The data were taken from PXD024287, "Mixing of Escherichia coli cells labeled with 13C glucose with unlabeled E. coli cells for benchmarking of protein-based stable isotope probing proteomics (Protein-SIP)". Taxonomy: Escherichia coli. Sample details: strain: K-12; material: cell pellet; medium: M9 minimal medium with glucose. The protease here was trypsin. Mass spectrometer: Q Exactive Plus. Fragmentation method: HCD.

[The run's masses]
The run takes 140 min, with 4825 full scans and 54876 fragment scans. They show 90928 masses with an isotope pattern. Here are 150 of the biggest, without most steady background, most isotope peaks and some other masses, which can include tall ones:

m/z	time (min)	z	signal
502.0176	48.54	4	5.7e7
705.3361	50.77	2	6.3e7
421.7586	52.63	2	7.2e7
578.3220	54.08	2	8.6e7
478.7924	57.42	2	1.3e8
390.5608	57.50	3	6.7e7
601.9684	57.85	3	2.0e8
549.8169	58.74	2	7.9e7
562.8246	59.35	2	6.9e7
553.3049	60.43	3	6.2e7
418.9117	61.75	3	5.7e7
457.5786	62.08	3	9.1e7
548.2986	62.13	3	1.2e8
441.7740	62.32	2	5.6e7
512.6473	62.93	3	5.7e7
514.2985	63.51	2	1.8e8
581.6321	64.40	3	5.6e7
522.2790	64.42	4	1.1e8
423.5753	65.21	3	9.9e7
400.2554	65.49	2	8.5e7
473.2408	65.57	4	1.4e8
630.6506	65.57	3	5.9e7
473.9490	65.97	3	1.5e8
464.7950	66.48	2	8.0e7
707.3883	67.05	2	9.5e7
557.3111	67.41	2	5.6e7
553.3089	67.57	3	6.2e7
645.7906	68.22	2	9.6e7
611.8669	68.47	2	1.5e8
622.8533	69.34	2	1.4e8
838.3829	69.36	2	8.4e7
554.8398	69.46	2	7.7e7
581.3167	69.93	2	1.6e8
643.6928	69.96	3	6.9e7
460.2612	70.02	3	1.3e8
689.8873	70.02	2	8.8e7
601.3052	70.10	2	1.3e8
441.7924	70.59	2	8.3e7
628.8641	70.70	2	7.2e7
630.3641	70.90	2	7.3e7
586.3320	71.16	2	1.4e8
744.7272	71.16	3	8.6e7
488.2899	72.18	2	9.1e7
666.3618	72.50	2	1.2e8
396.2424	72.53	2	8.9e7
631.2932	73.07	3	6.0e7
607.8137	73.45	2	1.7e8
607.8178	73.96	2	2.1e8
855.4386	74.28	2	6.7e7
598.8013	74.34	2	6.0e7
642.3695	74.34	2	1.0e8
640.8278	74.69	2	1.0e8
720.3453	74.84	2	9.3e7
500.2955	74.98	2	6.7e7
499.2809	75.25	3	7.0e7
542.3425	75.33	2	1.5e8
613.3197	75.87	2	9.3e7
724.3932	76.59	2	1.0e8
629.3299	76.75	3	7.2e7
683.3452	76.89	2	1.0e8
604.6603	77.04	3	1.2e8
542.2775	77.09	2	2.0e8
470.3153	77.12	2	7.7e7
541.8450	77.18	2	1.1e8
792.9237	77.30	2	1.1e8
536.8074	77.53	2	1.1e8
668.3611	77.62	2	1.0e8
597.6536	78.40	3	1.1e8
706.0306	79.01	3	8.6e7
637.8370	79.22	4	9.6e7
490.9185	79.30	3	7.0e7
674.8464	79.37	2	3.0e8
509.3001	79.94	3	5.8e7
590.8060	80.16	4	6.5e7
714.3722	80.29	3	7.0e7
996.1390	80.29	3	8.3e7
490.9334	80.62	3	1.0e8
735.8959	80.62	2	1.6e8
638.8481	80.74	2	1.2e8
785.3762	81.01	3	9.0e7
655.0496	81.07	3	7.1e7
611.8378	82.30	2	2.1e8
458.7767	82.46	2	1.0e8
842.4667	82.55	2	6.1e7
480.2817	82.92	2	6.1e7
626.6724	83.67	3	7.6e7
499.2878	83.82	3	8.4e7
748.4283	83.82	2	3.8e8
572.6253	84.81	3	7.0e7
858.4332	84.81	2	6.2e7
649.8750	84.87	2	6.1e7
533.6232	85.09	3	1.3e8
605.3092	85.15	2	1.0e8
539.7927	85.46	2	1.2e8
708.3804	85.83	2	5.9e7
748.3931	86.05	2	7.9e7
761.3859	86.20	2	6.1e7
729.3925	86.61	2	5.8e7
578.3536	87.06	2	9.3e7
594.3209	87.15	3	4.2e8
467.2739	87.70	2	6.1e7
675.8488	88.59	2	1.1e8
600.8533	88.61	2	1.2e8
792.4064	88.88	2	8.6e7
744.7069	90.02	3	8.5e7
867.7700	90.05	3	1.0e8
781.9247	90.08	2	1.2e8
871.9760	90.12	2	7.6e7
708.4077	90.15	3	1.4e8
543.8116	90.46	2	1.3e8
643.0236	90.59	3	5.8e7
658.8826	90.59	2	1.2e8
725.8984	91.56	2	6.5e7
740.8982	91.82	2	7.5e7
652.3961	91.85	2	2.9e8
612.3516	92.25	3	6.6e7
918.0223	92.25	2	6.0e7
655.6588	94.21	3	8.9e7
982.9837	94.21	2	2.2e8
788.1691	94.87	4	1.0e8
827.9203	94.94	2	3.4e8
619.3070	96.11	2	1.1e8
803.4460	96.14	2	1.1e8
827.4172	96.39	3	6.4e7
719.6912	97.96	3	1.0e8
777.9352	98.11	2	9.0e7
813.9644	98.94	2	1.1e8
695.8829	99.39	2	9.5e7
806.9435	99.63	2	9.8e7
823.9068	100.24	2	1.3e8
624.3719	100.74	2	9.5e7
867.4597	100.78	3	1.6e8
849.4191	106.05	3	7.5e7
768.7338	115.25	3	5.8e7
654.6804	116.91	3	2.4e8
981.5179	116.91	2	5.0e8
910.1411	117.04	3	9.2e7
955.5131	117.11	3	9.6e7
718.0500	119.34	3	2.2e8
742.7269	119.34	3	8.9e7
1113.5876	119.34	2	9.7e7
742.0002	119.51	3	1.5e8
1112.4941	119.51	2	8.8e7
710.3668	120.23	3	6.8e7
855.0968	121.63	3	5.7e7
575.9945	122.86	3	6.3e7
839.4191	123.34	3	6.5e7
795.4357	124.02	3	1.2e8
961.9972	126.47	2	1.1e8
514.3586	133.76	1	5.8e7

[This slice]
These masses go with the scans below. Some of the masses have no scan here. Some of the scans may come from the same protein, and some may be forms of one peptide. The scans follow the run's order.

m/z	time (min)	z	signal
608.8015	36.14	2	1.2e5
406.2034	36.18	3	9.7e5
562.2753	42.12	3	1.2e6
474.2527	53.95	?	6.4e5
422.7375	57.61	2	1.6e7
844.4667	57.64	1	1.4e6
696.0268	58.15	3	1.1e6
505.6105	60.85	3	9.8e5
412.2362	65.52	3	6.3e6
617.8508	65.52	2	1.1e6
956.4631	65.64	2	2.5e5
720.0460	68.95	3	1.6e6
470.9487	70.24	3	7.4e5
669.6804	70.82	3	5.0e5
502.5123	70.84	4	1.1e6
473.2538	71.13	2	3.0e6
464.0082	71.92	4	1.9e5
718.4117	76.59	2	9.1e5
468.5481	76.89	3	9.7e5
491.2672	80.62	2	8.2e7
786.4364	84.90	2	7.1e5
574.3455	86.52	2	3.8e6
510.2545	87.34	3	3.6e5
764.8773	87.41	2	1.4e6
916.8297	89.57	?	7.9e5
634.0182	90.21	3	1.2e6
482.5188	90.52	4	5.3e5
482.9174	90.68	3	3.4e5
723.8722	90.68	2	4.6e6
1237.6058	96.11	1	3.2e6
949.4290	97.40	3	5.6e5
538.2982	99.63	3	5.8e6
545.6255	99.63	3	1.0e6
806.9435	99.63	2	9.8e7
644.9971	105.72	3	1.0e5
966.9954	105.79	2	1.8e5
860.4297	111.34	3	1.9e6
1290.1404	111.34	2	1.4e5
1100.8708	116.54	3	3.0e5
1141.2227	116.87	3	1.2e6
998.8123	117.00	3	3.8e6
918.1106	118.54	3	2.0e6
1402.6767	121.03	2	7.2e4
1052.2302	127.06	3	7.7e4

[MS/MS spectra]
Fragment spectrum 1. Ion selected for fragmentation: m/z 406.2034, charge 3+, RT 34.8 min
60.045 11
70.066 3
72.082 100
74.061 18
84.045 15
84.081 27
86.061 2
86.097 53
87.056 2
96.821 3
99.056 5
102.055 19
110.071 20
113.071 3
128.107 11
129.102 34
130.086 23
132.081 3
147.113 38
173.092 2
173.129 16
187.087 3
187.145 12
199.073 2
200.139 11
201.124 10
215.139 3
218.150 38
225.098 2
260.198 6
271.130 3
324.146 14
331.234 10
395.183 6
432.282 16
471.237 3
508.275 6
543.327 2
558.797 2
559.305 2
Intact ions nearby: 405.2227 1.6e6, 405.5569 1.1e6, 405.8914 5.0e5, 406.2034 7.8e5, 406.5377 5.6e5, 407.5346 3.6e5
Peptide: AWHSSSETIAK, 99%
What each peak is:
* 147.113 = y1 +K
* 74.061 = y1^2
* 218.150 = y2 +A
* 331.234 = y3 +I
* 432.282 = y4 +T
* 395.183 = b3 +AWH
* 129.102 = y1-H2O
* 130.086 = y1-NH3
* 200.139 = y2-H2O
* 201.124 = y2-NH3
* 471.237 = y9-H2O^2
* 187.145 = internal-TI-CO
* 215.139 = internal-TI
* 225.098 = internal-HS
* 324.146 = internal-WH
* 60.045 = immonium S
* 84.045 = immonium E-H2O
* 84.081 = immonium K-NH3
* 86.097 = immonium L/I
* 102.055 = immonium E
* 110.071 = immonium H

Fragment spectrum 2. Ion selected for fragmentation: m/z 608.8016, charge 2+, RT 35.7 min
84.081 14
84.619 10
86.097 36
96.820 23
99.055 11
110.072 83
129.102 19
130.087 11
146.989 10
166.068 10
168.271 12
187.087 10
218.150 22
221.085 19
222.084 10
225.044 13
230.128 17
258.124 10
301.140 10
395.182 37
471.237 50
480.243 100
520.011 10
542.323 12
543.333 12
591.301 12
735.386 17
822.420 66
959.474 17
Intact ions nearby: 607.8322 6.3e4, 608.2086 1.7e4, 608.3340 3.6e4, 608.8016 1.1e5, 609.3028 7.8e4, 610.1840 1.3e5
Peptide: AWHSSSETIAK, 90%
What each peak is:
* 218.150 = y2 +AK
* 735.386 = y7
* 822.420 = y8 +S
* 959.474 = y9 +H
* 480.243 = y9^2
* 258.124 = b2 +AW
* 395.182 = b3 +H
* 129.102 = y1-H2O
* 130.087 = y1-NH3
* 471.237 = y9-H2O^2
* 230.128 = a2
* 84.081 = immonium K-NH3
* 86.097 = immonium L/I
* 110.072 = immonium H

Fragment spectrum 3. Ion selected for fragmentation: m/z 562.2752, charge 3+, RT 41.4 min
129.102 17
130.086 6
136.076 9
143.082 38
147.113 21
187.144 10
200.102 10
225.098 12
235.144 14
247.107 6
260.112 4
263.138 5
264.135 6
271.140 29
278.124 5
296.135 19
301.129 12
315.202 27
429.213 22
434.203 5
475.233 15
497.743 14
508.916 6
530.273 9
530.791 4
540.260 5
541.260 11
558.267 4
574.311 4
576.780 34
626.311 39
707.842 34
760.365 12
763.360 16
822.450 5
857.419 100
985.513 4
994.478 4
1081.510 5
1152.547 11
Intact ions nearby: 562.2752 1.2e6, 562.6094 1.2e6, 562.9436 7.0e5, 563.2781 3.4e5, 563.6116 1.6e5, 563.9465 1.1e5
Peptide: AAQYVASHPGEVC[Carbamidomethyl]PAK, 99%
What each peak is:
* 147.113 = y1 +K
* 315.202 = y3 +PA
* 475.233 = y4 +C[Carbamidomethyl]
* 760.365 = y7 +GEV
* 857.419 = y8 +P
* 429.213 = y8^2
* 994.478 = y9 +H
* 497.743 = y9^2
* 1081.510 = y10 +S
* 541.260 = y10^2
* 1152.547 = y11 +A
* 576.780 = y11^2
* 626.311 = y12^2 +V
* 707.842 = y13^2 +Y
* 143.082 = b2 +AA
* 271.140 = b3 +Q
* 434.203 = b4 +Y
* 129.102 = y1-H2O
* 130.086 = y1-NH3
* 763.360 = y14-NH3^2
* 200.102 = internal-AQ
* 225.098 = internal-SH
* 235.144 = internal-YV-CO
* 263.138 = internal-YV
* 278.124 = internal-ASH-H2O
* 296.135 = internal-ASH
* 136.076 = immonium Y

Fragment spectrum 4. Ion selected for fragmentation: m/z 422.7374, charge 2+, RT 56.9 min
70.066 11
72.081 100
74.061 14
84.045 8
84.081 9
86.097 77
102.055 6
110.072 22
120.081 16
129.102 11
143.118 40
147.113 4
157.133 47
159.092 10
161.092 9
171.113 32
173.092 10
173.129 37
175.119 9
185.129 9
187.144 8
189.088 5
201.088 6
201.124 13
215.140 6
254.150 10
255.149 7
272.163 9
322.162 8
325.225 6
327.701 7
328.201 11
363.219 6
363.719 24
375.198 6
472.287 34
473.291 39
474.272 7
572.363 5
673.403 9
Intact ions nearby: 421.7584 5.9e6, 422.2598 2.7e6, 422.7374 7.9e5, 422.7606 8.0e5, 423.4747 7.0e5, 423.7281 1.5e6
Peptide: AIWVEAR, 95%
What each peak is:
* 175.119 = y1 +R
* 375.198 = y3 +EA
* 474.272 = y4 +V
* 185.129 = b2 +AI
* 322.162 = y5-NH3^2
* 157.133 = a2
* 72.081 = immonium V
* 84.045 = immonium E-H2O
* 86.097 = immonium L/I
* 102.055 = immonium E
* 159.092 = immonium W

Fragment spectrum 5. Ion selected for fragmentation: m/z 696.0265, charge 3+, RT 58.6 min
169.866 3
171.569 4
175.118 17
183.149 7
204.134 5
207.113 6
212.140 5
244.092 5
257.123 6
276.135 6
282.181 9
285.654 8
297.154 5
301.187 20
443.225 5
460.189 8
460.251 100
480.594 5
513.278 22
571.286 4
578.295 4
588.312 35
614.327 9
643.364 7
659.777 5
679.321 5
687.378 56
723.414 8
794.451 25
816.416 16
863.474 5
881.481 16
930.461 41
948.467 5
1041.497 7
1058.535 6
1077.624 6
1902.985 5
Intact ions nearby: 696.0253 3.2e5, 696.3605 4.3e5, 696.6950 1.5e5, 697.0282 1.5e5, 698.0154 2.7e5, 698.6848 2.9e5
Peptide: KQQQPLASFQNEVQPSTR, 99%
What each peak is:
* 175.118 = y1 +R
* 460.251 = y4 +PST
* 588.312 = y5 +Q
* 687.378 = y6 +V
* 816.416 = y7 +E
* 930.461 = y8 +N
* 513.278 = b4
* 723.414 = b6 +PL
* 794.451 = b7 +A
* 881.481 = b8 +S
* 443.225 = y4-NH3
* 571.286 = y5-NH3
* 285.654 = y5-H2O^2
* 1041.497 = y9-NH3
* 297.154 = b5-NH3^2
* 863.474 = b8-H2O
* 244.092 = internal-NE
* 257.123 = internal-QQ
* 276.135 = internal-FQ
* 282.181 = internal-PLA

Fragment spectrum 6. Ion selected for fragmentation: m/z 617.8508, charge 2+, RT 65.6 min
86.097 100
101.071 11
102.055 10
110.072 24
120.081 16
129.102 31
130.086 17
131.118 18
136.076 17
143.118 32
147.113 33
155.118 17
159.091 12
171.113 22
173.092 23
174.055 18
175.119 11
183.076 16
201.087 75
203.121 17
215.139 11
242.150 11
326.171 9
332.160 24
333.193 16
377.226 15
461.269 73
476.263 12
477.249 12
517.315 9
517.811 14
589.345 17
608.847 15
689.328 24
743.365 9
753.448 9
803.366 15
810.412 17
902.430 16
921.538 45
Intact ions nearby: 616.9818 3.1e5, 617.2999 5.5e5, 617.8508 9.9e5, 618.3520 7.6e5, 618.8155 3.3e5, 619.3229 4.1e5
Peptide: EALPAHVAIWK, 99%
What each peak is:
* 147.113 = y1 +K
* 333.193 = y2 +W
* 517.315 = y4 +AI
* 753.448 = y6 +HV
* 377.226 = y6^2
* 921.538 = y8 +PA
* 461.269 = y8^2
* 517.811 = y9^2 +L
* 201.087 = b2 +EA
* 129.102 = y1-H2O
* 130.086 = y1-NH3
* 183.076 = b2-H2O
* 102.055 = a1
* 173.092 = a2
* 608.847 = p-H2O^2
* 143.118 = internal-VA-CO
* 171.113 = internal-VA
* 476.263 = internal-PAHVA
* 589.345 = internal-PAHVAI
* 86.097 = immonium L/I
* 110.072 = immonium H
* 159.091 = immonium W

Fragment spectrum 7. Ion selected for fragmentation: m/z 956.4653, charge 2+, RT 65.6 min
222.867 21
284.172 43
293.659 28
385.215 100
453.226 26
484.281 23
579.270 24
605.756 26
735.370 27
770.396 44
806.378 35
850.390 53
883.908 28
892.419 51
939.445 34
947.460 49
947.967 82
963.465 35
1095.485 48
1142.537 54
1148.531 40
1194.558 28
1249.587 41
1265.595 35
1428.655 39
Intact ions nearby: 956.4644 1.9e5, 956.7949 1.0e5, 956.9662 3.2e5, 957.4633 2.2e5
Peptide: LGVDVYAVSTDTHFTHK plus a sodium ion in place of a proton (+21.982 Da), site not determined, 40%; or none of these, 60%
What each peak is:
* 284.172 = y2 +HK
* 770.396 = y6
* 1095.485 = y9 +STD[Cation:Na]
* 1194.558 = y10 +V
* 1265.595 = y11 +A
* 1428.655 = y12 +Y
* 385.215 = b4
* 484.281 = b5 +V
* 1142.537 = b11
* 947.460 = p-H2O^2
* 947.967 = p-NH3^2

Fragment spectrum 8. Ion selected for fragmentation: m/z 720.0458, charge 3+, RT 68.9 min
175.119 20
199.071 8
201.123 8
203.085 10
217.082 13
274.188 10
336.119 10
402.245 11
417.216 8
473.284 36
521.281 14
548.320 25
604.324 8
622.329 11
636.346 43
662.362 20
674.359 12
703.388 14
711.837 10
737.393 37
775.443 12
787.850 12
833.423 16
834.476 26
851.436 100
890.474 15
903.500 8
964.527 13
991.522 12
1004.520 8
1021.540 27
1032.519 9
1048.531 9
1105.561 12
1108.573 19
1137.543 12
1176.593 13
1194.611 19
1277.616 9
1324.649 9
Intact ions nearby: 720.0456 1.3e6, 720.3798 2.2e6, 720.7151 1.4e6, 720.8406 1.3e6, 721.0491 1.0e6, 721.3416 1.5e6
Peptide: LGHNVTVISESGINTYAQVR, 99%
What each peak is:
* 175.119 = y1 +R
* 274.188 = y2 +V
* 402.245 = y3 +Q
* 473.284 = y4 +A
* 636.346 = y5 +Y
* 737.393 = y6 +T
* 851.436 = y7 +N
* 964.527 = y8 +I
* 1021.540 = y9 +G
* 1108.573 = y10 +S
* 1324.649 = y12 +SE
* 521.281 = b5
* 622.329 = b6 +T
* 834.476 = b8 +VI
* 1194.611 = b12
* 833.423 = y7-H2O
* 417.216 = y7-H2O^2
* 1004.520 = y9-NH3
* 604.324 = b6-H2O
* 703.388 = b7-H2O
* 903.500 = b9-H2O
* 1176.593 = b12-H2O
* 199.071 = internal-SE-H2O
* 201.123 = internal-VT
* 217.082 = internal-SE
Likely also present: YGDGGTDINPLYR (2+, m/z 720.84): b3 336.119, y4 548.320, y5 662.362, y6 775.443, y7 890.474, y8 991.522, y10 1105.561, y12 1277.616

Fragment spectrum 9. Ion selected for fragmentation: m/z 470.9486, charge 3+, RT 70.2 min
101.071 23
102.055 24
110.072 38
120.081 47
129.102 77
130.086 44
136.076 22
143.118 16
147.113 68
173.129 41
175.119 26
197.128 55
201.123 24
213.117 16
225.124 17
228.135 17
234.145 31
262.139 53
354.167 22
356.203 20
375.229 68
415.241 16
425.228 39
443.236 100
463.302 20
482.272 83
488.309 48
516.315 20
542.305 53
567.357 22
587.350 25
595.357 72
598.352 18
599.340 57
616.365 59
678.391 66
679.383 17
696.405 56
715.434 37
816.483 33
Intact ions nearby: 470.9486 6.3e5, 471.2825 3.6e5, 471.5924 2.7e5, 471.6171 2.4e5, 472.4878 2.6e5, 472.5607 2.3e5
Peptide: ERPVLTVQLLDK, 99%
What each peak is:
* 147.113 = y1 +K
* 262.139 = y2 +D
* 488.309 = y4 +LL
* 616.365 = y5 +Q
* 715.434 = y6 +V
* 816.483 = y7 +T
* 482.272 = b4
* 595.357 = b5 +L
* 696.405 = b6 +T
* 129.102 = y1-H2O
* 130.086 = y1-NH3
* 598.352 = y5-H2O
* 599.340 = y5-NH3
* 678.391 = b6-H2O
* 679.383 = b6-NH3
* 102.055 = a1
* 173.129 = internal-TV-CO
* 197.128 = internal-PV
* 201.123 = internal-TV
* 228.135 = internal-VQ
* 101.071 = immonium Q

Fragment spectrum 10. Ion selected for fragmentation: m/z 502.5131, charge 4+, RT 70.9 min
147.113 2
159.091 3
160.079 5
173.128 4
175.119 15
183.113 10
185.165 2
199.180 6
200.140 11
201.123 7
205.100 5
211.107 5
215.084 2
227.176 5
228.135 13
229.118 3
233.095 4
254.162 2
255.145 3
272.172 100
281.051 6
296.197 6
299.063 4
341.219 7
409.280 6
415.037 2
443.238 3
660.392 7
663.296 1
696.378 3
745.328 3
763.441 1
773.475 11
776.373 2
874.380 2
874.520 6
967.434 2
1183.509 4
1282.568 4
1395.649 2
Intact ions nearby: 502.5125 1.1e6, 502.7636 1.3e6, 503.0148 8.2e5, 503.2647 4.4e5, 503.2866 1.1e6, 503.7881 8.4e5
Peptide: LNLLVTDKHVEGWDDPR, 90%
What each peak is:
* 175.119 = y1 +R
* 272.172 = y2 +P
* 745.328 = y6
* 228.135 = b2 +LN
* 341.219 = b3 +L
* 254.162 = y2-H2O
* 255.145 = y2-NH3
* 211.107 = b2-NH3
* 200.140 = a2
* 173.128 = internal-VT-CO
* 183.113 = internal-VT-H2O
* 199.180 = internal-LL-CO
* 201.123 = internal-VT
* 227.176 = internal-LL
* 229.118 = internal-VE
* 159.091 = immonium W

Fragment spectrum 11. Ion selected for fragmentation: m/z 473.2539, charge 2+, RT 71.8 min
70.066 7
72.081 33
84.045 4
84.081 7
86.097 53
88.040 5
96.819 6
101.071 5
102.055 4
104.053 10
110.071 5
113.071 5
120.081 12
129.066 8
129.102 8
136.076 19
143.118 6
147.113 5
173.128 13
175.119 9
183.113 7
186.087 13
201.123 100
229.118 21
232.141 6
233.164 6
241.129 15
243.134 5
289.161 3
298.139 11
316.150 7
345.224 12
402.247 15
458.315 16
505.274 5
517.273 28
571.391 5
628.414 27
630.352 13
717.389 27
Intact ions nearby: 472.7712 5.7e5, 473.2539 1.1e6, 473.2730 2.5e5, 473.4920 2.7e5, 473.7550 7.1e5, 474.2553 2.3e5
Peptide: DLSIDLNR, 99%
What each peak is:
* 175.119 = y1 +R
* 289.161 = y2 +N
* 402.247 = y3 +L
* 517.273 = y4 +D
* 630.352 = y5 +I
* 717.389 = y6 +S
* 229.118 = b2 +DL
* 316.150 = b3 +S
* 298.139 = b3-H2O
* 88.040 = a1
* 201.123 = a2
* 86.097 = immonium L/I

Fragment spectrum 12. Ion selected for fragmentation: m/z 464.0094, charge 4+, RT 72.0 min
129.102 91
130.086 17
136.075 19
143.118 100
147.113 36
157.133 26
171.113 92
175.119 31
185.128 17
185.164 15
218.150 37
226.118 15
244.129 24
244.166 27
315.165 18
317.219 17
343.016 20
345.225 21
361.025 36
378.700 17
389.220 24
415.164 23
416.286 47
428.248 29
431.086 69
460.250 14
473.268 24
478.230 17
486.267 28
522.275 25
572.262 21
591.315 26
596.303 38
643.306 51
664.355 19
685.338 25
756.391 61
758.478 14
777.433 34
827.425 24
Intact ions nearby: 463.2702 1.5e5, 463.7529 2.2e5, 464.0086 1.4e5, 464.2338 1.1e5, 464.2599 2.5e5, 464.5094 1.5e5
Peptide: LRQHELPAMDFVVVAK, 99%
What each peak is:
* 147.113 = y1 +K
* 218.150 = y2 +A
* 317.219 = y3 +V
* 416.286 = y4 +V
* 664.355 = b5
* 777.433 = b6 +L
* 389.220 = b6^2
* 473.268 = b8^2 +PA
* 596.303 = b10^2 +MD
* 129.102 = y1-H2O
* 130.086 = y1-NH3
* 415.164 = internal-PAMD

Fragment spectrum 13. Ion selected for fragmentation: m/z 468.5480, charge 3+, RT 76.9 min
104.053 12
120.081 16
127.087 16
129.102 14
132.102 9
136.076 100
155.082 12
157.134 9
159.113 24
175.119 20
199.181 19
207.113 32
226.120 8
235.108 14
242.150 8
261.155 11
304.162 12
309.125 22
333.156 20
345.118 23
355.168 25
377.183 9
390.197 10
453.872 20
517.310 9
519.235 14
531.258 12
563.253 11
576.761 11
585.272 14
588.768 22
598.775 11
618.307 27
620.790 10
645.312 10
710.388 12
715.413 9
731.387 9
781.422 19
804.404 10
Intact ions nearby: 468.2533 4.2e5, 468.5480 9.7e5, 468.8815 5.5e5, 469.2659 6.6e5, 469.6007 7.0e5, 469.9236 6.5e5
Peptide: YAMIGDPTGALTR + a calcium ion in place of two protons (+37.947 Da) (site open), 40%; or none of these, 60%
What each peak is:
* 175.119 = y1 +R
* 517.310 = y5
* 715.413 = y7 +PT
* 585.272 = y11^2
* 620.790 = y12^2 +A
* 235.108 = b2 +YA
* 576.761 = y11-NH3^2
* 207.113 = a2
* 242.150 = internal-GAL
* 104.053 = immonium M
* 136.076 = immonium Y

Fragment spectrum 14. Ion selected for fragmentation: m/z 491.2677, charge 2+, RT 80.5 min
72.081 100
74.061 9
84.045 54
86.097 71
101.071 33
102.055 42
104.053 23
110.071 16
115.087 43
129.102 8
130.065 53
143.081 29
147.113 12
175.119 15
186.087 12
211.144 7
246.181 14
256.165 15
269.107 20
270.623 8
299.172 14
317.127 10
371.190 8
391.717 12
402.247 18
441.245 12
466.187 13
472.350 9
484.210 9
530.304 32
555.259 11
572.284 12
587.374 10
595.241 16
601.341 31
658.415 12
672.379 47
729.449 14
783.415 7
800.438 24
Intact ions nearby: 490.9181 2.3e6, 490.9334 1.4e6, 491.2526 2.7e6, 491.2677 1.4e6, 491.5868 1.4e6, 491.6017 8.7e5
Peptide: EQIIHWR, 40%; or none of these, 60%
What each peak is:
* 175.119 = y1 +R
* 371.190 = b3 +EQI
* 102.055 = a1
* 84.045 = immonium E-H2O
* 86.097 = immonium L/I
* 101.071 = immonium Q
* 110.071 = immonium H
Likely also present: AALANMVQAAQNLR (3+, m/z 490.93): b2 143.081, b3 256.165, y3 402.247, b5 441.245, y4 530.304, b6 572.284, y5 601.341, y6 672.379, y7 800.438

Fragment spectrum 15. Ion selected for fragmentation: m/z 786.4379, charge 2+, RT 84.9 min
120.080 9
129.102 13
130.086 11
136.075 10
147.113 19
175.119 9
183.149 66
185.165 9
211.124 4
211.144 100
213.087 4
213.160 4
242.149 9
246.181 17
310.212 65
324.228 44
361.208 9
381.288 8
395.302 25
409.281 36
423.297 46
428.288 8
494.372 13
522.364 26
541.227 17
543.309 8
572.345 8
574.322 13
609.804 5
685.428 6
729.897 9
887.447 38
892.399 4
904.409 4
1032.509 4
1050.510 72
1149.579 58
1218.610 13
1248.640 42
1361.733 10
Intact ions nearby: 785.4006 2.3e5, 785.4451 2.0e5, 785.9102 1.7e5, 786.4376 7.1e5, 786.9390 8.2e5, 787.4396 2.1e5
Peptide: LPIVVYTPDNVDVK, 99%
What each peak is:
* 147.113 = y1 +K
* 246.181 = y2 +V
* 361.208 = y3 +D
* 574.322 = y5 +NV
* 887.447 = y8 +TPD
* 1050.510 = y9 +Y
* 1149.579 = y10 +V
* 1248.640 = y11 +V
* 1361.733 = y12 +I
* 729.897 = y13^2 +P
* 211.144 = b2 +LP
* 324.228 = b3 +I
* 423.297 = b4 +V
* 522.364 = b5 +V
* 685.428 = b6 +Y
* 129.102 = y1-H2O
* 130.086 = y1-NH3
* 1032.509 = y9-H2O
* 183.149 = a2
* 395.302 = a4
* 494.372 = a5
* 185.165 = internal-IV-CO
* 213.087 = internal-PD
* 213.160 = internal-IV
* 310.212 = internal-PIV
* 409.281 = internal-PIVV
* 541.227 = internal-PDNVD
* 572.345 = internal-PIVVY
* 136.075 = immonium Y

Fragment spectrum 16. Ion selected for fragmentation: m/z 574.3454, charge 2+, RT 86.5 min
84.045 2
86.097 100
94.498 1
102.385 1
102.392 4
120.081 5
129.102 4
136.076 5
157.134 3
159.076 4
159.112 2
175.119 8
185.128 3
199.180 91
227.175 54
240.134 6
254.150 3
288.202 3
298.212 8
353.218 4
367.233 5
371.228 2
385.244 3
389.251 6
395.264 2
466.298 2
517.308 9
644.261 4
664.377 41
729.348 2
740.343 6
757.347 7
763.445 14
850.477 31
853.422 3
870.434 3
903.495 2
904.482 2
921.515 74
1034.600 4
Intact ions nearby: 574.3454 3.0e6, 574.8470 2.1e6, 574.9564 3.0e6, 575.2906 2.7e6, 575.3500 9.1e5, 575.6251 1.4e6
Peptide: LLASVFQTLR, 99%
What each peak is:
* 175.119 = y1 +R
* 288.202 = y2 +L
* 389.251 = y3 +T
* 517.308 = y4 +Q
* 664.377 = y5 +F
* 763.445 = y6 +V
* 850.477 = y7 +S
* 921.515 = y8 +A
* 1034.600 = y9 +L
* 227.175 = b2 +LL
* 298.212 = b3 +A
* 385.244 = b4 +S
* 904.482 = y8-NH3
* 367.233 = b4-H2O
* 466.298 = b5-H2O
* 199.180 = a2
* 157.134 = internal-LA-CO
* 159.076 = internal-AS
* 185.128 = internal-LA
* 371.228 = internal-LASV
* 84.045 = immonium Q-NH3
* 86.097 = immonium L/I
* 120.081 = immonium F
Likely also present: DRGEDALIIYDDLSK (3+, m/z 574.96): b6 644.261, y6 740.343, b7 757.347, b8 870.434

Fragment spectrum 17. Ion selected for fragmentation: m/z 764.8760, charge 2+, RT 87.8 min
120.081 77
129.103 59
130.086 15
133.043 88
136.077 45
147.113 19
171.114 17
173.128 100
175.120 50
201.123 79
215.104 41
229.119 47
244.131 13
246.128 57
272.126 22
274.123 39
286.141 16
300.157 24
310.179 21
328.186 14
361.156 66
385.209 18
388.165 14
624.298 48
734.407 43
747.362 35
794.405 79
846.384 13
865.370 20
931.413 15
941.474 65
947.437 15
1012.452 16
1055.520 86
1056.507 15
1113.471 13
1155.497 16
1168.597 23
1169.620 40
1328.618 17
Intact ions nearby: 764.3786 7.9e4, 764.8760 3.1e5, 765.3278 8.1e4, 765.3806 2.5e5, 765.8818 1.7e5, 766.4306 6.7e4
Peptide: SIC[Carbamidomethyl]LNFGIAQDYK, 99%
What each peak is:
* 147.113 = y1 +K
* 310.179 = y2 +Y
* 624.298 = y5 +AQD
* 794.405 = y7 +GI
* 941.474 = y8 +F
* 1055.520 = y9 +N
* 1168.597 = y10 +L
* 1328.618 = y11 +C[Carbamidomethyl]
* 201.123 = b2 +SI
* 361.156 = b3 +C[Carbamidomethyl]
* 129.103 = y1-H2O
* 130.086 = y1-NH3
* 173.128 = a2
* 171.114 = internal-GI
* 246.128 = internal-IC[Carbamidomethyl]-CO
* 274.123 = internal-IC[Carbamidomethyl]
* 388.165 = internal-C[Carbamidomethyl]LN
* 120.081 = immonium F
* 133.043 = immonium C(cam)
* 136.077 = immonium Y

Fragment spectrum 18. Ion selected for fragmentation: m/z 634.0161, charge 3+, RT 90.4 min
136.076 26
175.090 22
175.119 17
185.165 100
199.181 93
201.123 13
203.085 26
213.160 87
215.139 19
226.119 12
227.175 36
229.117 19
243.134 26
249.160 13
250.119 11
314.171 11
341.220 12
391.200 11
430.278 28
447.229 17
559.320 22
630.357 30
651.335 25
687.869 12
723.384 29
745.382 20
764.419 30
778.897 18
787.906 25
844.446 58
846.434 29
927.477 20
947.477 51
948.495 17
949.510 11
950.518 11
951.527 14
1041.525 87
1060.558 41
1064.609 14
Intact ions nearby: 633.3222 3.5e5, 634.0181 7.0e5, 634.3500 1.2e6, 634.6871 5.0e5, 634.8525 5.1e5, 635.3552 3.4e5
Peptide: VLLEAADKLTTDAEALAR, 99%
What each peak is:
* 175.119 = y1 +R
* 430.278 = y4 +ALA
* 559.320 = y5 +E
* 630.357 = y6 +A
* 745.382 = y7 +D
* 846.434 = y8 +T
* 947.477 = y9 +T
* 1060.558 = y10 +L
* 687.869 = y13^2 +ADK
* 723.384 = y14^2 +A
* 787.906 = y15^2 +E
* 844.446 = y16^2 +L
* 213.160 = b2 +VL
* 778.897 = y15-H2O^2
* 185.165 = a2
* 950.518 = p^2
* 199.181 = internal-LL-CO
* 215.139 = internal-LT
* 227.175 = internal-LL
* 243.134 = internal-LE
* 314.171 = internal-LEA

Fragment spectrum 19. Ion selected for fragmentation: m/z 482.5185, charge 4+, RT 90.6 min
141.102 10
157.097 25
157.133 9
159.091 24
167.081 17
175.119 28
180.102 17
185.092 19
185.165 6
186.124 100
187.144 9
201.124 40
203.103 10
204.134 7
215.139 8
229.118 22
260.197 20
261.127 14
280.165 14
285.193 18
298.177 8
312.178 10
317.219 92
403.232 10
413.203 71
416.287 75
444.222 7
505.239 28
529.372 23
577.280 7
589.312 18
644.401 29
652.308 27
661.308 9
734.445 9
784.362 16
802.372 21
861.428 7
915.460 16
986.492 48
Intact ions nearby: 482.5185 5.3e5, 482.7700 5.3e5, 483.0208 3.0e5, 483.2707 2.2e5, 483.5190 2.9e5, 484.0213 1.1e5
Peptide: WKEGEATLAPSLDLVGKI, 99%
What each peak is:
* 260.197 = y2 +KI
* 317.219 = y3 +G
* 416.287 = y4 +V
* 529.372 = y5 +L
* 644.401 = y6 +D
* 444.222 = b3 +WKE
* 802.372 = b7
* 915.460 = b8 +L
* 986.492 = b9 +A
* 784.362 = b7-H2O
* 577.280 = b11-NH3^2
* 280.165 = internal-PSL-H2O
* 285.193 = internal-VGK
* 298.177 = internal-PSL
* 413.203 = internal-PSLD
* 159.091 = immonium W

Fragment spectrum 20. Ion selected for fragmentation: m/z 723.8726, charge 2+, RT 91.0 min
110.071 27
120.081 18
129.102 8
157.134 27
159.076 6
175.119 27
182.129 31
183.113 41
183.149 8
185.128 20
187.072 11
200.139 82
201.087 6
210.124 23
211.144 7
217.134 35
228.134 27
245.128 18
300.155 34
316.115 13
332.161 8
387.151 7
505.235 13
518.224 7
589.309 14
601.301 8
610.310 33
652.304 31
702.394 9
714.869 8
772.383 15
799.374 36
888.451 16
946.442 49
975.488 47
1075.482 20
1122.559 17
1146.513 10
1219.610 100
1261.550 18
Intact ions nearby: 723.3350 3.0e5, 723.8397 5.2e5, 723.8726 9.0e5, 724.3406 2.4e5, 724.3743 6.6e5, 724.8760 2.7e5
Peptide: QVPFSGEIWIDR, 99%
What each peak is:
* 175.119 = y1 +R
* 589.309 = y4 +WID
* 702.394 = y5 +I
* 888.451 = y7 +GE
* 975.488 = y8 +S
* 1122.559 = y9 +F
* 1219.610 = y10 +P
* 610.310 = y10^2
* 228.134 = b2 +QV
* 601.301 = y10-H2O^2
* 210.124 = b2-H2O
* 200.139 = a2
* 714.869 = p-H2O^2
* 159.076 = internal-GE-CO
* 187.072 = internal-GE
* 217.134 = internal-PF-CO
* 245.128 = internal-PF
* 332.161 = internal-PFS
* 518.224 = internal-PFSGE
* 120.081 = immonium F
Likely also present: LADAEFFFNTDR (2+, m/z 723.34): b2 185.128, b3 300.155, y4 505.235, y5 652.304, y6 799.374, y7 946.442, y8 1075.482, y9 1146.513, y10 1261.550

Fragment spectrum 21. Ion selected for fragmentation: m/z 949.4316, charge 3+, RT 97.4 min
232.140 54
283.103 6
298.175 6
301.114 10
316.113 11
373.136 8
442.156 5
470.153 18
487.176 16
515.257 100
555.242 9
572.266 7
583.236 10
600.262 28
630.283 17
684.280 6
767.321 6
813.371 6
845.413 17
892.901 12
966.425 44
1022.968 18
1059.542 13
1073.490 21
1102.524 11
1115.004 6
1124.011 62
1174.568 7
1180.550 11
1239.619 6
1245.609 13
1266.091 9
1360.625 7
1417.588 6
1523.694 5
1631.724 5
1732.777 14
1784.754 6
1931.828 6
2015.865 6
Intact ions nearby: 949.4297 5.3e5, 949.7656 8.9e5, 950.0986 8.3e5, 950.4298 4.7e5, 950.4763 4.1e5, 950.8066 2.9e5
Peptide: DAEGNITTIFC[Carbamidomethyl]TYDADTLSKDPADGR, 99%
What each peak is:
* 232.140 = y2 +GR
* 515.257 = y5 +PAD
* 630.283 = y6 +D
* 845.413 = y8 +SK
* 1059.542 = y10 +TL
* 1174.568 = y11 +D
* 1245.609 = y12 +A
* 1360.625 = y13 +D
* 1523.694 = y14 +Y
* 1784.754 = y16 +C[Carbamidomethyl]T
* 892.901 = y16^2
* 1931.828 = y17 +F
* 966.425 = y17^2
* 1022.968 = y18^2 +I
* 1073.490 = y19^2 +T
* 1124.011 = y20^2 +T
* 1180.550 = y21^2 +I
* 1266.091 = y23^2 +GN
* 316.113 = b3 +DAE
* 373.136 = b4 +G
* 487.176 = b5 +N
* 600.262 = b6 +I
* 1115.004 = y20-H2O^2
* 470.153 = b5-NH3
* 583.236 = b6-NH3
* 684.280 = b7-NH3
* 572.266 = a6
* 283.103 = internal-EGN-H2O
* 301.114 = internal-EGN

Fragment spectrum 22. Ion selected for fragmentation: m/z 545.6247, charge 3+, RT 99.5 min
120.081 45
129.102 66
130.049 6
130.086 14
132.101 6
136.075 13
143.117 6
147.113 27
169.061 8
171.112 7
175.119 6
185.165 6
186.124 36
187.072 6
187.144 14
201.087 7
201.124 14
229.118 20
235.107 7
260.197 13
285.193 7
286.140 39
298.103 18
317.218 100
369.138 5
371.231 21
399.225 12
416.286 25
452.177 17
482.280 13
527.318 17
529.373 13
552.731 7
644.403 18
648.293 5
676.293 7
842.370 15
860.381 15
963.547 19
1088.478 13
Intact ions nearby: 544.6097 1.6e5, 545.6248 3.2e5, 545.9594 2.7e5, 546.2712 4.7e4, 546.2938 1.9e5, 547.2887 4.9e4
Peptide: EGEATLAPSLDLVGKI and a sodium ion in place of a proton (+21.982 Da), position not fixed by the fragments, 40%; or none of these, 60%
What each peak is:
* 132.101 = y1 +I
* 260.197 = y2 +K
* 317.218 = y3 +G
* 416.286 = y4 +V
* 529.373 = y5 +L
* 963.547 = y9
* 482.280 = y9^2
* 187.072 = b2 +EG
* 169.061 = b2-H2O
* 298.103 = b3-H2O
* 369.138 = b4-H2O
* 1088.478 = b11-H2O
* 285.193 = internal-VGK

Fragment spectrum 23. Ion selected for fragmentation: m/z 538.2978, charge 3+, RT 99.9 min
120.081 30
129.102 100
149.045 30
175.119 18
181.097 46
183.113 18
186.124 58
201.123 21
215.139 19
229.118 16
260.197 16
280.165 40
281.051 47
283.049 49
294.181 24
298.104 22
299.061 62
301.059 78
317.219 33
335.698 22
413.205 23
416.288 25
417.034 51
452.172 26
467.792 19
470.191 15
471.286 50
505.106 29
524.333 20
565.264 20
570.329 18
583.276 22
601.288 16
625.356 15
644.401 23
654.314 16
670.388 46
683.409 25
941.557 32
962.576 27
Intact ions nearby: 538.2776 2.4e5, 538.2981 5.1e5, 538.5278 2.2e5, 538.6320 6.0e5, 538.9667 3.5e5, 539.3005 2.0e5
Against scan 19, the neutral mass is about 314.17 Da lighter. Shared peaks include scan 19's y2, y3, y4 and y6. Moved by the same mass: scan 19's b8 to 601.288 (b6 here).
Peptide: EGEATLAPSLDLVGKI, 90%
What each peak is:
* 260.197 = y2 +KI
* 317.219 = y3 +G
* 416.288 = y4 +V
* 644.401 = y6 +DL
* 941.557 = y9 +PSL
* 471.286 = y9^2
* 601.288 = b6
* 298.104 = b3-H2O
* 470.191 = b5-H2O
* 583.276 = b6-H2O
* 654.314 = b7-H2O
* 413.205 = internal-PSLD
* 625.356 = internal-PSLDLV

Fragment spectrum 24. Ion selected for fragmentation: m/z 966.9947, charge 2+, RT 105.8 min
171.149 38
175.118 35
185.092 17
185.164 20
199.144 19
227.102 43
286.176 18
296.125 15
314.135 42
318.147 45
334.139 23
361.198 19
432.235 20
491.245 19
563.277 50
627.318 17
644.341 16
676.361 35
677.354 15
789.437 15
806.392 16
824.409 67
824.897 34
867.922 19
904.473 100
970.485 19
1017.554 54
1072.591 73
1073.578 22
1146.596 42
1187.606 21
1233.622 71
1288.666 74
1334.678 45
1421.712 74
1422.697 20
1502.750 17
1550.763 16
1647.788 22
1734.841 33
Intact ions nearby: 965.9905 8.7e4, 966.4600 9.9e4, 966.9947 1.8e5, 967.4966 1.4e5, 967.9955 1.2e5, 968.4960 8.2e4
Peptide: VVSPESTSEIDIIMAWR, 99%
What each peak is:
* 175.118 = y1 +R
* 361.198 = y2 +W
* 432.235 = y3 +A
* 563.277 = y4 +M
* 676.361 = y5 +I
* 789.437 = y6 +I
* 904.473 = y7 +D
* 1017.554 = y8 +I
* 1146.596 = y9 +E
* 1233.622 = y10 +S
* 1334.678 = y11 +T
* 1421.712 = y12 +S
* 1550.763 = y13 +E
* 1647.788 = y14 +P
* 824.409 = y14^2
* 1734.841 = y15 +S
* 867.922 = y15^2
* 199.144 = b2 +VV
* 286.176 = b3 +S
* 171.149 = a2
* 185.092 = internal-SP
* 227.102 = internal-PE
* 296.125 = internal-SPE-H2O
* 314.135 = internal-SPE

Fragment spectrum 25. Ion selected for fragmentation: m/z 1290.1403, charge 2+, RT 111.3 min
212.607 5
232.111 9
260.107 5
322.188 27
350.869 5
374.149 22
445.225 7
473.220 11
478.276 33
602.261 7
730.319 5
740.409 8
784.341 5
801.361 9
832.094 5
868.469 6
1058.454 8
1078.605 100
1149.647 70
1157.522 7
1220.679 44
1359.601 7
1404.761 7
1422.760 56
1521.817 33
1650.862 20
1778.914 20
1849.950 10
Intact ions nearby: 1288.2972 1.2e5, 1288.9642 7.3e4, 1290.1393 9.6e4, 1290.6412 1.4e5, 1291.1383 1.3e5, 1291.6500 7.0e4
Peptide: C[Carbamidomethyl]VNVEQAQEVMAAAPLQYVGVFR, 99%
What each peak is:
* 322.188 = y2 +FR
* 478.276 = y4 +GV
* 740.409 = y6 +YV
* 868.469 = y7 +Q
* 1078.605 = y9 +PL
* 1149.647 = y10 +A
* 1220.679 = y11 +A
* 1422.760 = y13 +MA
* 1521.817 = y14 +V
* 1650.862 = y15 +E
* 1778.914 = y16 +Q
* 1849.950 = y17 +A
* 260.107 = b2 +C[Carbamidomethyl]V
* 374.149 = b3 +N
* 473.220 = b4 +V
* 602.261 = b5 +E
* 730.319 = b6 +Q
* 801.361 = b7 +A
* 1058.454 = b9 +QE
* 1157.522 = b10 +V
* 1359.601 = b12 +MA
* 784.341 = b7-NH3
* 232.111 = a2
* 445.225 = a4

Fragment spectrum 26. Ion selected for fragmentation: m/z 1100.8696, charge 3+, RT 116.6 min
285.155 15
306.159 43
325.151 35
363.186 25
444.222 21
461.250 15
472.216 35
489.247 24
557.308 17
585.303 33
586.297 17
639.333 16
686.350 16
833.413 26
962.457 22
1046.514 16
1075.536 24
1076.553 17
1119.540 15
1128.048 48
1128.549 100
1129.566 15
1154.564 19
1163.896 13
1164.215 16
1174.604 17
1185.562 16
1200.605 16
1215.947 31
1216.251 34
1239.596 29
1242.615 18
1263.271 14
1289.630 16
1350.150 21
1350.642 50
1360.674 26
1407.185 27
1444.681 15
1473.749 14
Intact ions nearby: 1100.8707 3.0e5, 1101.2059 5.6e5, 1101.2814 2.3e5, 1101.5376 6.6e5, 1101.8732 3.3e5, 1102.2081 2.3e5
Peptide: GNLGFLTDLDPDNAQQQLADVLEGHYISEK, 90%
What each peak is:
* 363.186 = y3 +SEK
* 639.333 = y5 +YI
* 833.413 = y7 +GH
* 962.457 = y8 +E
* 1075.536 = y9 +L
* 1174.604 = y10 +V
* 1289.630 = y11 +D
* 1360.674 = y12 +A
* 1473.749 = y13 +L
* 1128.048 = y20^2
* 1185.562 = y21^2 +D
* 1350.150 = y24^2 +TDL
* 285.155 = b3 +GNL
* 489.247 = b5 +GF
* 1046.514 = b10
* 1119.540 = y20-NH3^2
* 325.151 = b4-NH3
* 472.216 = b5-NH3
* 585.303 = b6-NH3
* 686.350 = b7-NH3
* 461.250 = a5
* 1128.549 = y20^2 M+1
* 1350.642 = y24^2 M+1

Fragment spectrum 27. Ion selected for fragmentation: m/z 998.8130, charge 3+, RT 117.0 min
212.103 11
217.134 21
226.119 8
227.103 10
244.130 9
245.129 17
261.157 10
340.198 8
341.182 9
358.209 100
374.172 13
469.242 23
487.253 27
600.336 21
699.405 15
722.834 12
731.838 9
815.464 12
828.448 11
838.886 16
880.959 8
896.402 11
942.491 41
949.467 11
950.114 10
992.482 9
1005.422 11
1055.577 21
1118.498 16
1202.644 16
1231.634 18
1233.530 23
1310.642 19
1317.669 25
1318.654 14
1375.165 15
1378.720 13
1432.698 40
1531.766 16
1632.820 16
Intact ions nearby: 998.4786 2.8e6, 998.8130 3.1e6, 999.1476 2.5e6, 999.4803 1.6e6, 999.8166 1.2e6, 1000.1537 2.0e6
Peptide: not identified

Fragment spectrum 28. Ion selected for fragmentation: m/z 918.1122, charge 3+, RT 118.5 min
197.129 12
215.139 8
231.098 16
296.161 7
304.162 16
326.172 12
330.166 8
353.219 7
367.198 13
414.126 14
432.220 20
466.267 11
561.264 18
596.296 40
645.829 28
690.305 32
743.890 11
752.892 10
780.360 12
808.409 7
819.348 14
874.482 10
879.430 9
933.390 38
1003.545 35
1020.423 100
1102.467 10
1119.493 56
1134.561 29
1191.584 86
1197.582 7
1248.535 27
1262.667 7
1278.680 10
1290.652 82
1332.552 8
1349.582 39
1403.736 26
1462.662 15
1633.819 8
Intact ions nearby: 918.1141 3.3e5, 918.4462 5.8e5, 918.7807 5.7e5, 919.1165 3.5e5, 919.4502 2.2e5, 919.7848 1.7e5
Peptide: [Gln->pyro-Glu]-QLAAVAHSLEMGVLTEVSNEEEQER, 99%
What each peak is:
* 304.162 = y2 +ER
* 432.220 = y3 +Q
* 561.264 = y4 +E
* 690.305 = y5 +E
* 819.348 = y6 +E
* 933.390 = y7 +N
* 1020.423 = y8 +S
* 1119.493 = y9 +V
* 1248.535 = y10 +E
* 1349.582 = y11 +T
* 1462.662 = y12 +L
* 296.161 = b3 +[Gln->pyro-Glu]-QLA
* 367.198 = b4 +A
* 466.267 = b5 +V
* 874.482 = b9
* 1134.561 = b11 +EM
* 1191.584 = b12 +G
* 596.296 = b12^2
* 1290.652 = b13 +V
* 645.829 = b13^2
* 1403.736 = b14 +L
* 752.892 = b15^2 +T
* 1633.819 = b16 +E
* 1102.467 = y9-NH3
* 1332.552 = y11-NH3
* 743.890 = b15-H2O^2
* 808.409 = b16-H2O^2
* 197.129 = a2
* 215.139 = internal-LT
* 231.098 = internal-TE
* 330.166 = internal-SLE

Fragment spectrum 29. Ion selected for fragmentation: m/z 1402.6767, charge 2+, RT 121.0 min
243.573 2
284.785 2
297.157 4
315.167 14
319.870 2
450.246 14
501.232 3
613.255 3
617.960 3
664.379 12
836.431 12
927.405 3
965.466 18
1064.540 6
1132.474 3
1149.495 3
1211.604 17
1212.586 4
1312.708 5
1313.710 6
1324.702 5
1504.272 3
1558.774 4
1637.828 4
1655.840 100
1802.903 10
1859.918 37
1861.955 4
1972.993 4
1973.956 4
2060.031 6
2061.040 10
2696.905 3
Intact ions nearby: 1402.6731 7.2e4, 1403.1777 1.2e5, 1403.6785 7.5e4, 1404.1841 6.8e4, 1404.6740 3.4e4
Peptide: no peptide assigned

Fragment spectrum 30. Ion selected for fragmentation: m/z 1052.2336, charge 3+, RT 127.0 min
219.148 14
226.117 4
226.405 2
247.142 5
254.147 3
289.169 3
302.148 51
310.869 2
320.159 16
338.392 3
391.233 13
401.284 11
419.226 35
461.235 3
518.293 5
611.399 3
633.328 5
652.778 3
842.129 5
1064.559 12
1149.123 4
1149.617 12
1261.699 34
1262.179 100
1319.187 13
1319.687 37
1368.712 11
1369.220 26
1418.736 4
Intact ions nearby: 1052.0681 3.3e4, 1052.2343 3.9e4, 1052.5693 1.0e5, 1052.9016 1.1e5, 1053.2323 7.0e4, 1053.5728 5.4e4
Peptide: ATFVVDPQGIIQAIEVTAEGIGRDASDLLR, 60%; or none of these, 40%
What each peak is:
* 401.284 = y3 +LLR
* 1149.123 = y22^2
* 1319.187 = y25^2 +DPQ
* 1368.712 = y26^2 +V
* 320.159 = b3 +ATF
* 419.226 = b4 +V
* 518.293 = b5 +V
* 302.148 = b3-H2O
* 391.233 = a4
* 219.148 = internal-FV-CO
* 226.117 = internal-PQ
* 247.142 = internal-FV
* 461.235 = internal-FVVD
* 1319.687 = y25^2 M+1
* 1369.220 = y26^2 M+1

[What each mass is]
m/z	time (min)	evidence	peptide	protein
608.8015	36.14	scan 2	AWHSSSETIAK	ahpC
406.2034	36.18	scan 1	AWHSSSETIAK	ahpC
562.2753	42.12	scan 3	AAQYVASHPGEVC[Carbamidomethyl]PAK	ahpC
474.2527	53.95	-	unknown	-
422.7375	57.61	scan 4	AIWVEAR	trpC
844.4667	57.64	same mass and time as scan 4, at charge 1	AIWVEAR	trpC
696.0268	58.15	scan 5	KQQQPLASFQNEVQPSTR	trpC
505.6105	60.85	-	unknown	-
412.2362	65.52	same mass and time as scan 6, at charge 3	EALPAHVAIWK	trpC
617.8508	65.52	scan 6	EALPAHVAIWK	trpC
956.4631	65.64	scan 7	LGVDVYAVSTDTHFTHK, carrying a sodium ion in place of a proton (+21.982 Da) at an undetermined site (only a guess)	ahpC, if the peptide is right
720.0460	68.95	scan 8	LGHNVTVISESGINTYAQVR	trpC
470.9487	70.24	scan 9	ERPVLTVQLLDK	yhaJ
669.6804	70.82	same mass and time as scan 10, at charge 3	LNLLVTDKHVEGWDDPR	glnS
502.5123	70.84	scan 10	LNLLVTDKHVEGWDDPR	glnS
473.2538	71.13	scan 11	DLSIDLNR	trpC
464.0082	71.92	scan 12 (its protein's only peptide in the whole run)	LRQHELPAMDFVVVAK	rnpA (rests on one peptide)
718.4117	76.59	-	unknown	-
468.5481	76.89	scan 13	YAMIGDPTGALTR and a calcium ion in place of two protons (+37.947 Da), position not fixed by the fragments (only a guess)	ahpC, if the peptide is right
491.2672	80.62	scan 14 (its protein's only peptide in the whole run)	EQIIHWR (only a guess)	thpR, if the peptide is right (rests on one peptide)
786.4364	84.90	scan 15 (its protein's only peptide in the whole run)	LPIVVYTPDNVDVK	eco (rests on one peptide)
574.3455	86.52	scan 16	LLASVFQTLR	trpC
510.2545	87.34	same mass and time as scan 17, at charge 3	SIC[Carbamidomethyl]LNFGIAQDYK	glnS
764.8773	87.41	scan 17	SIC[Carbamidomethyl]LNFGIAQDYK	glnS
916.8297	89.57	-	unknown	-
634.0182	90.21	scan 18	VLLEAADKLTTDAEALAR	yhaJ
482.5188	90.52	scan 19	WKEGEATLAPSLDLVGKI	ahpC
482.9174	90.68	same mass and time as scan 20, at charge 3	QVPFSGEIWIDR	glnS
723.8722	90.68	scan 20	QVPFSGEIWIDR	glnS
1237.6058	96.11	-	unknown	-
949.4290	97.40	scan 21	DAEGNITTIFC[Carbamidomethyl]TYDADTLSKDPADGR	glnS
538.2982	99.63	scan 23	EGEATLAPSLDLVGKI	ahpC
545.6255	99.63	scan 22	EGEATLAPSLDLVGKI with a sodium ion in place of a proton (+21.982 Da) (unlocalised) (only a guess)	ahpC, if the peptide is right
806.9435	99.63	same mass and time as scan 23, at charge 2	EGEATLAPSLDLVGKI	ahpC
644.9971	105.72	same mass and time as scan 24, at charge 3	VVSPESTSEIDIIMAWR	yhaJ
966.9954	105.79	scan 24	VVSPESTSEIDIIMAWR	yhaJ
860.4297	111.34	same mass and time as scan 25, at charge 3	C[Carbamidomethyl]VNVEQAQEVMAAAPLQYVGVFR	trpC
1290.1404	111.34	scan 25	C[Carbamidomethyl]VNVEQAQEVMAAAPLQYVGVFR	trpC
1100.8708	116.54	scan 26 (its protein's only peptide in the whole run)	GNLGFLTDLDPDNAQQQLADVLEGHYISEK	nadK (rests on one peptide)
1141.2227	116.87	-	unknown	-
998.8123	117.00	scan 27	unknown	-
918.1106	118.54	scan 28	[Gln->pyro-Glu]-QLAAVAHSLEMGVLTEVSNEEEQER	trpC
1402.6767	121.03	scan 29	unknown	-
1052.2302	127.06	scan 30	ATFVVDPQGIIQAIEVTAEGIGRDASDLLR (uncertain)	ahpC, if the peptide is right

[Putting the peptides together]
- Scans 1, 2, 3, 19 and 23: 4 peptides of Alkyl hydroperoxide reductase C (ahpC, P0AE10). These scans cover residues 81-91 and 154-187 of its 187 residues. Scans 7, 13, 22 and 30 may belong here too.
- Scans 4, 5, 6, 8, 11, 16, 25 and 28: 8 peptides of Tryptophan biosynthesis protein TrpCF (trpC, P00909). These scans cover residues 14-38, 149-173, 191-198, 206-225, 291-313, 348-358 and 442-451 of its 453 residues.
- Scans 9, 18 and 24: 3 peptides of HTH-type transcriptional regulator YhaJ (yhaJ, P67661). These scans cover residues 76-93, 208-219 and 260-276 of its 298 residues.
- Scans 10, 17, 20 and 21: 4 peptides of Glutamine--tRNA ligase (glnS, Q8X9H8). These scans cover residues 47-59, 274-290, 379-390 and 426-451 of its 554 residues.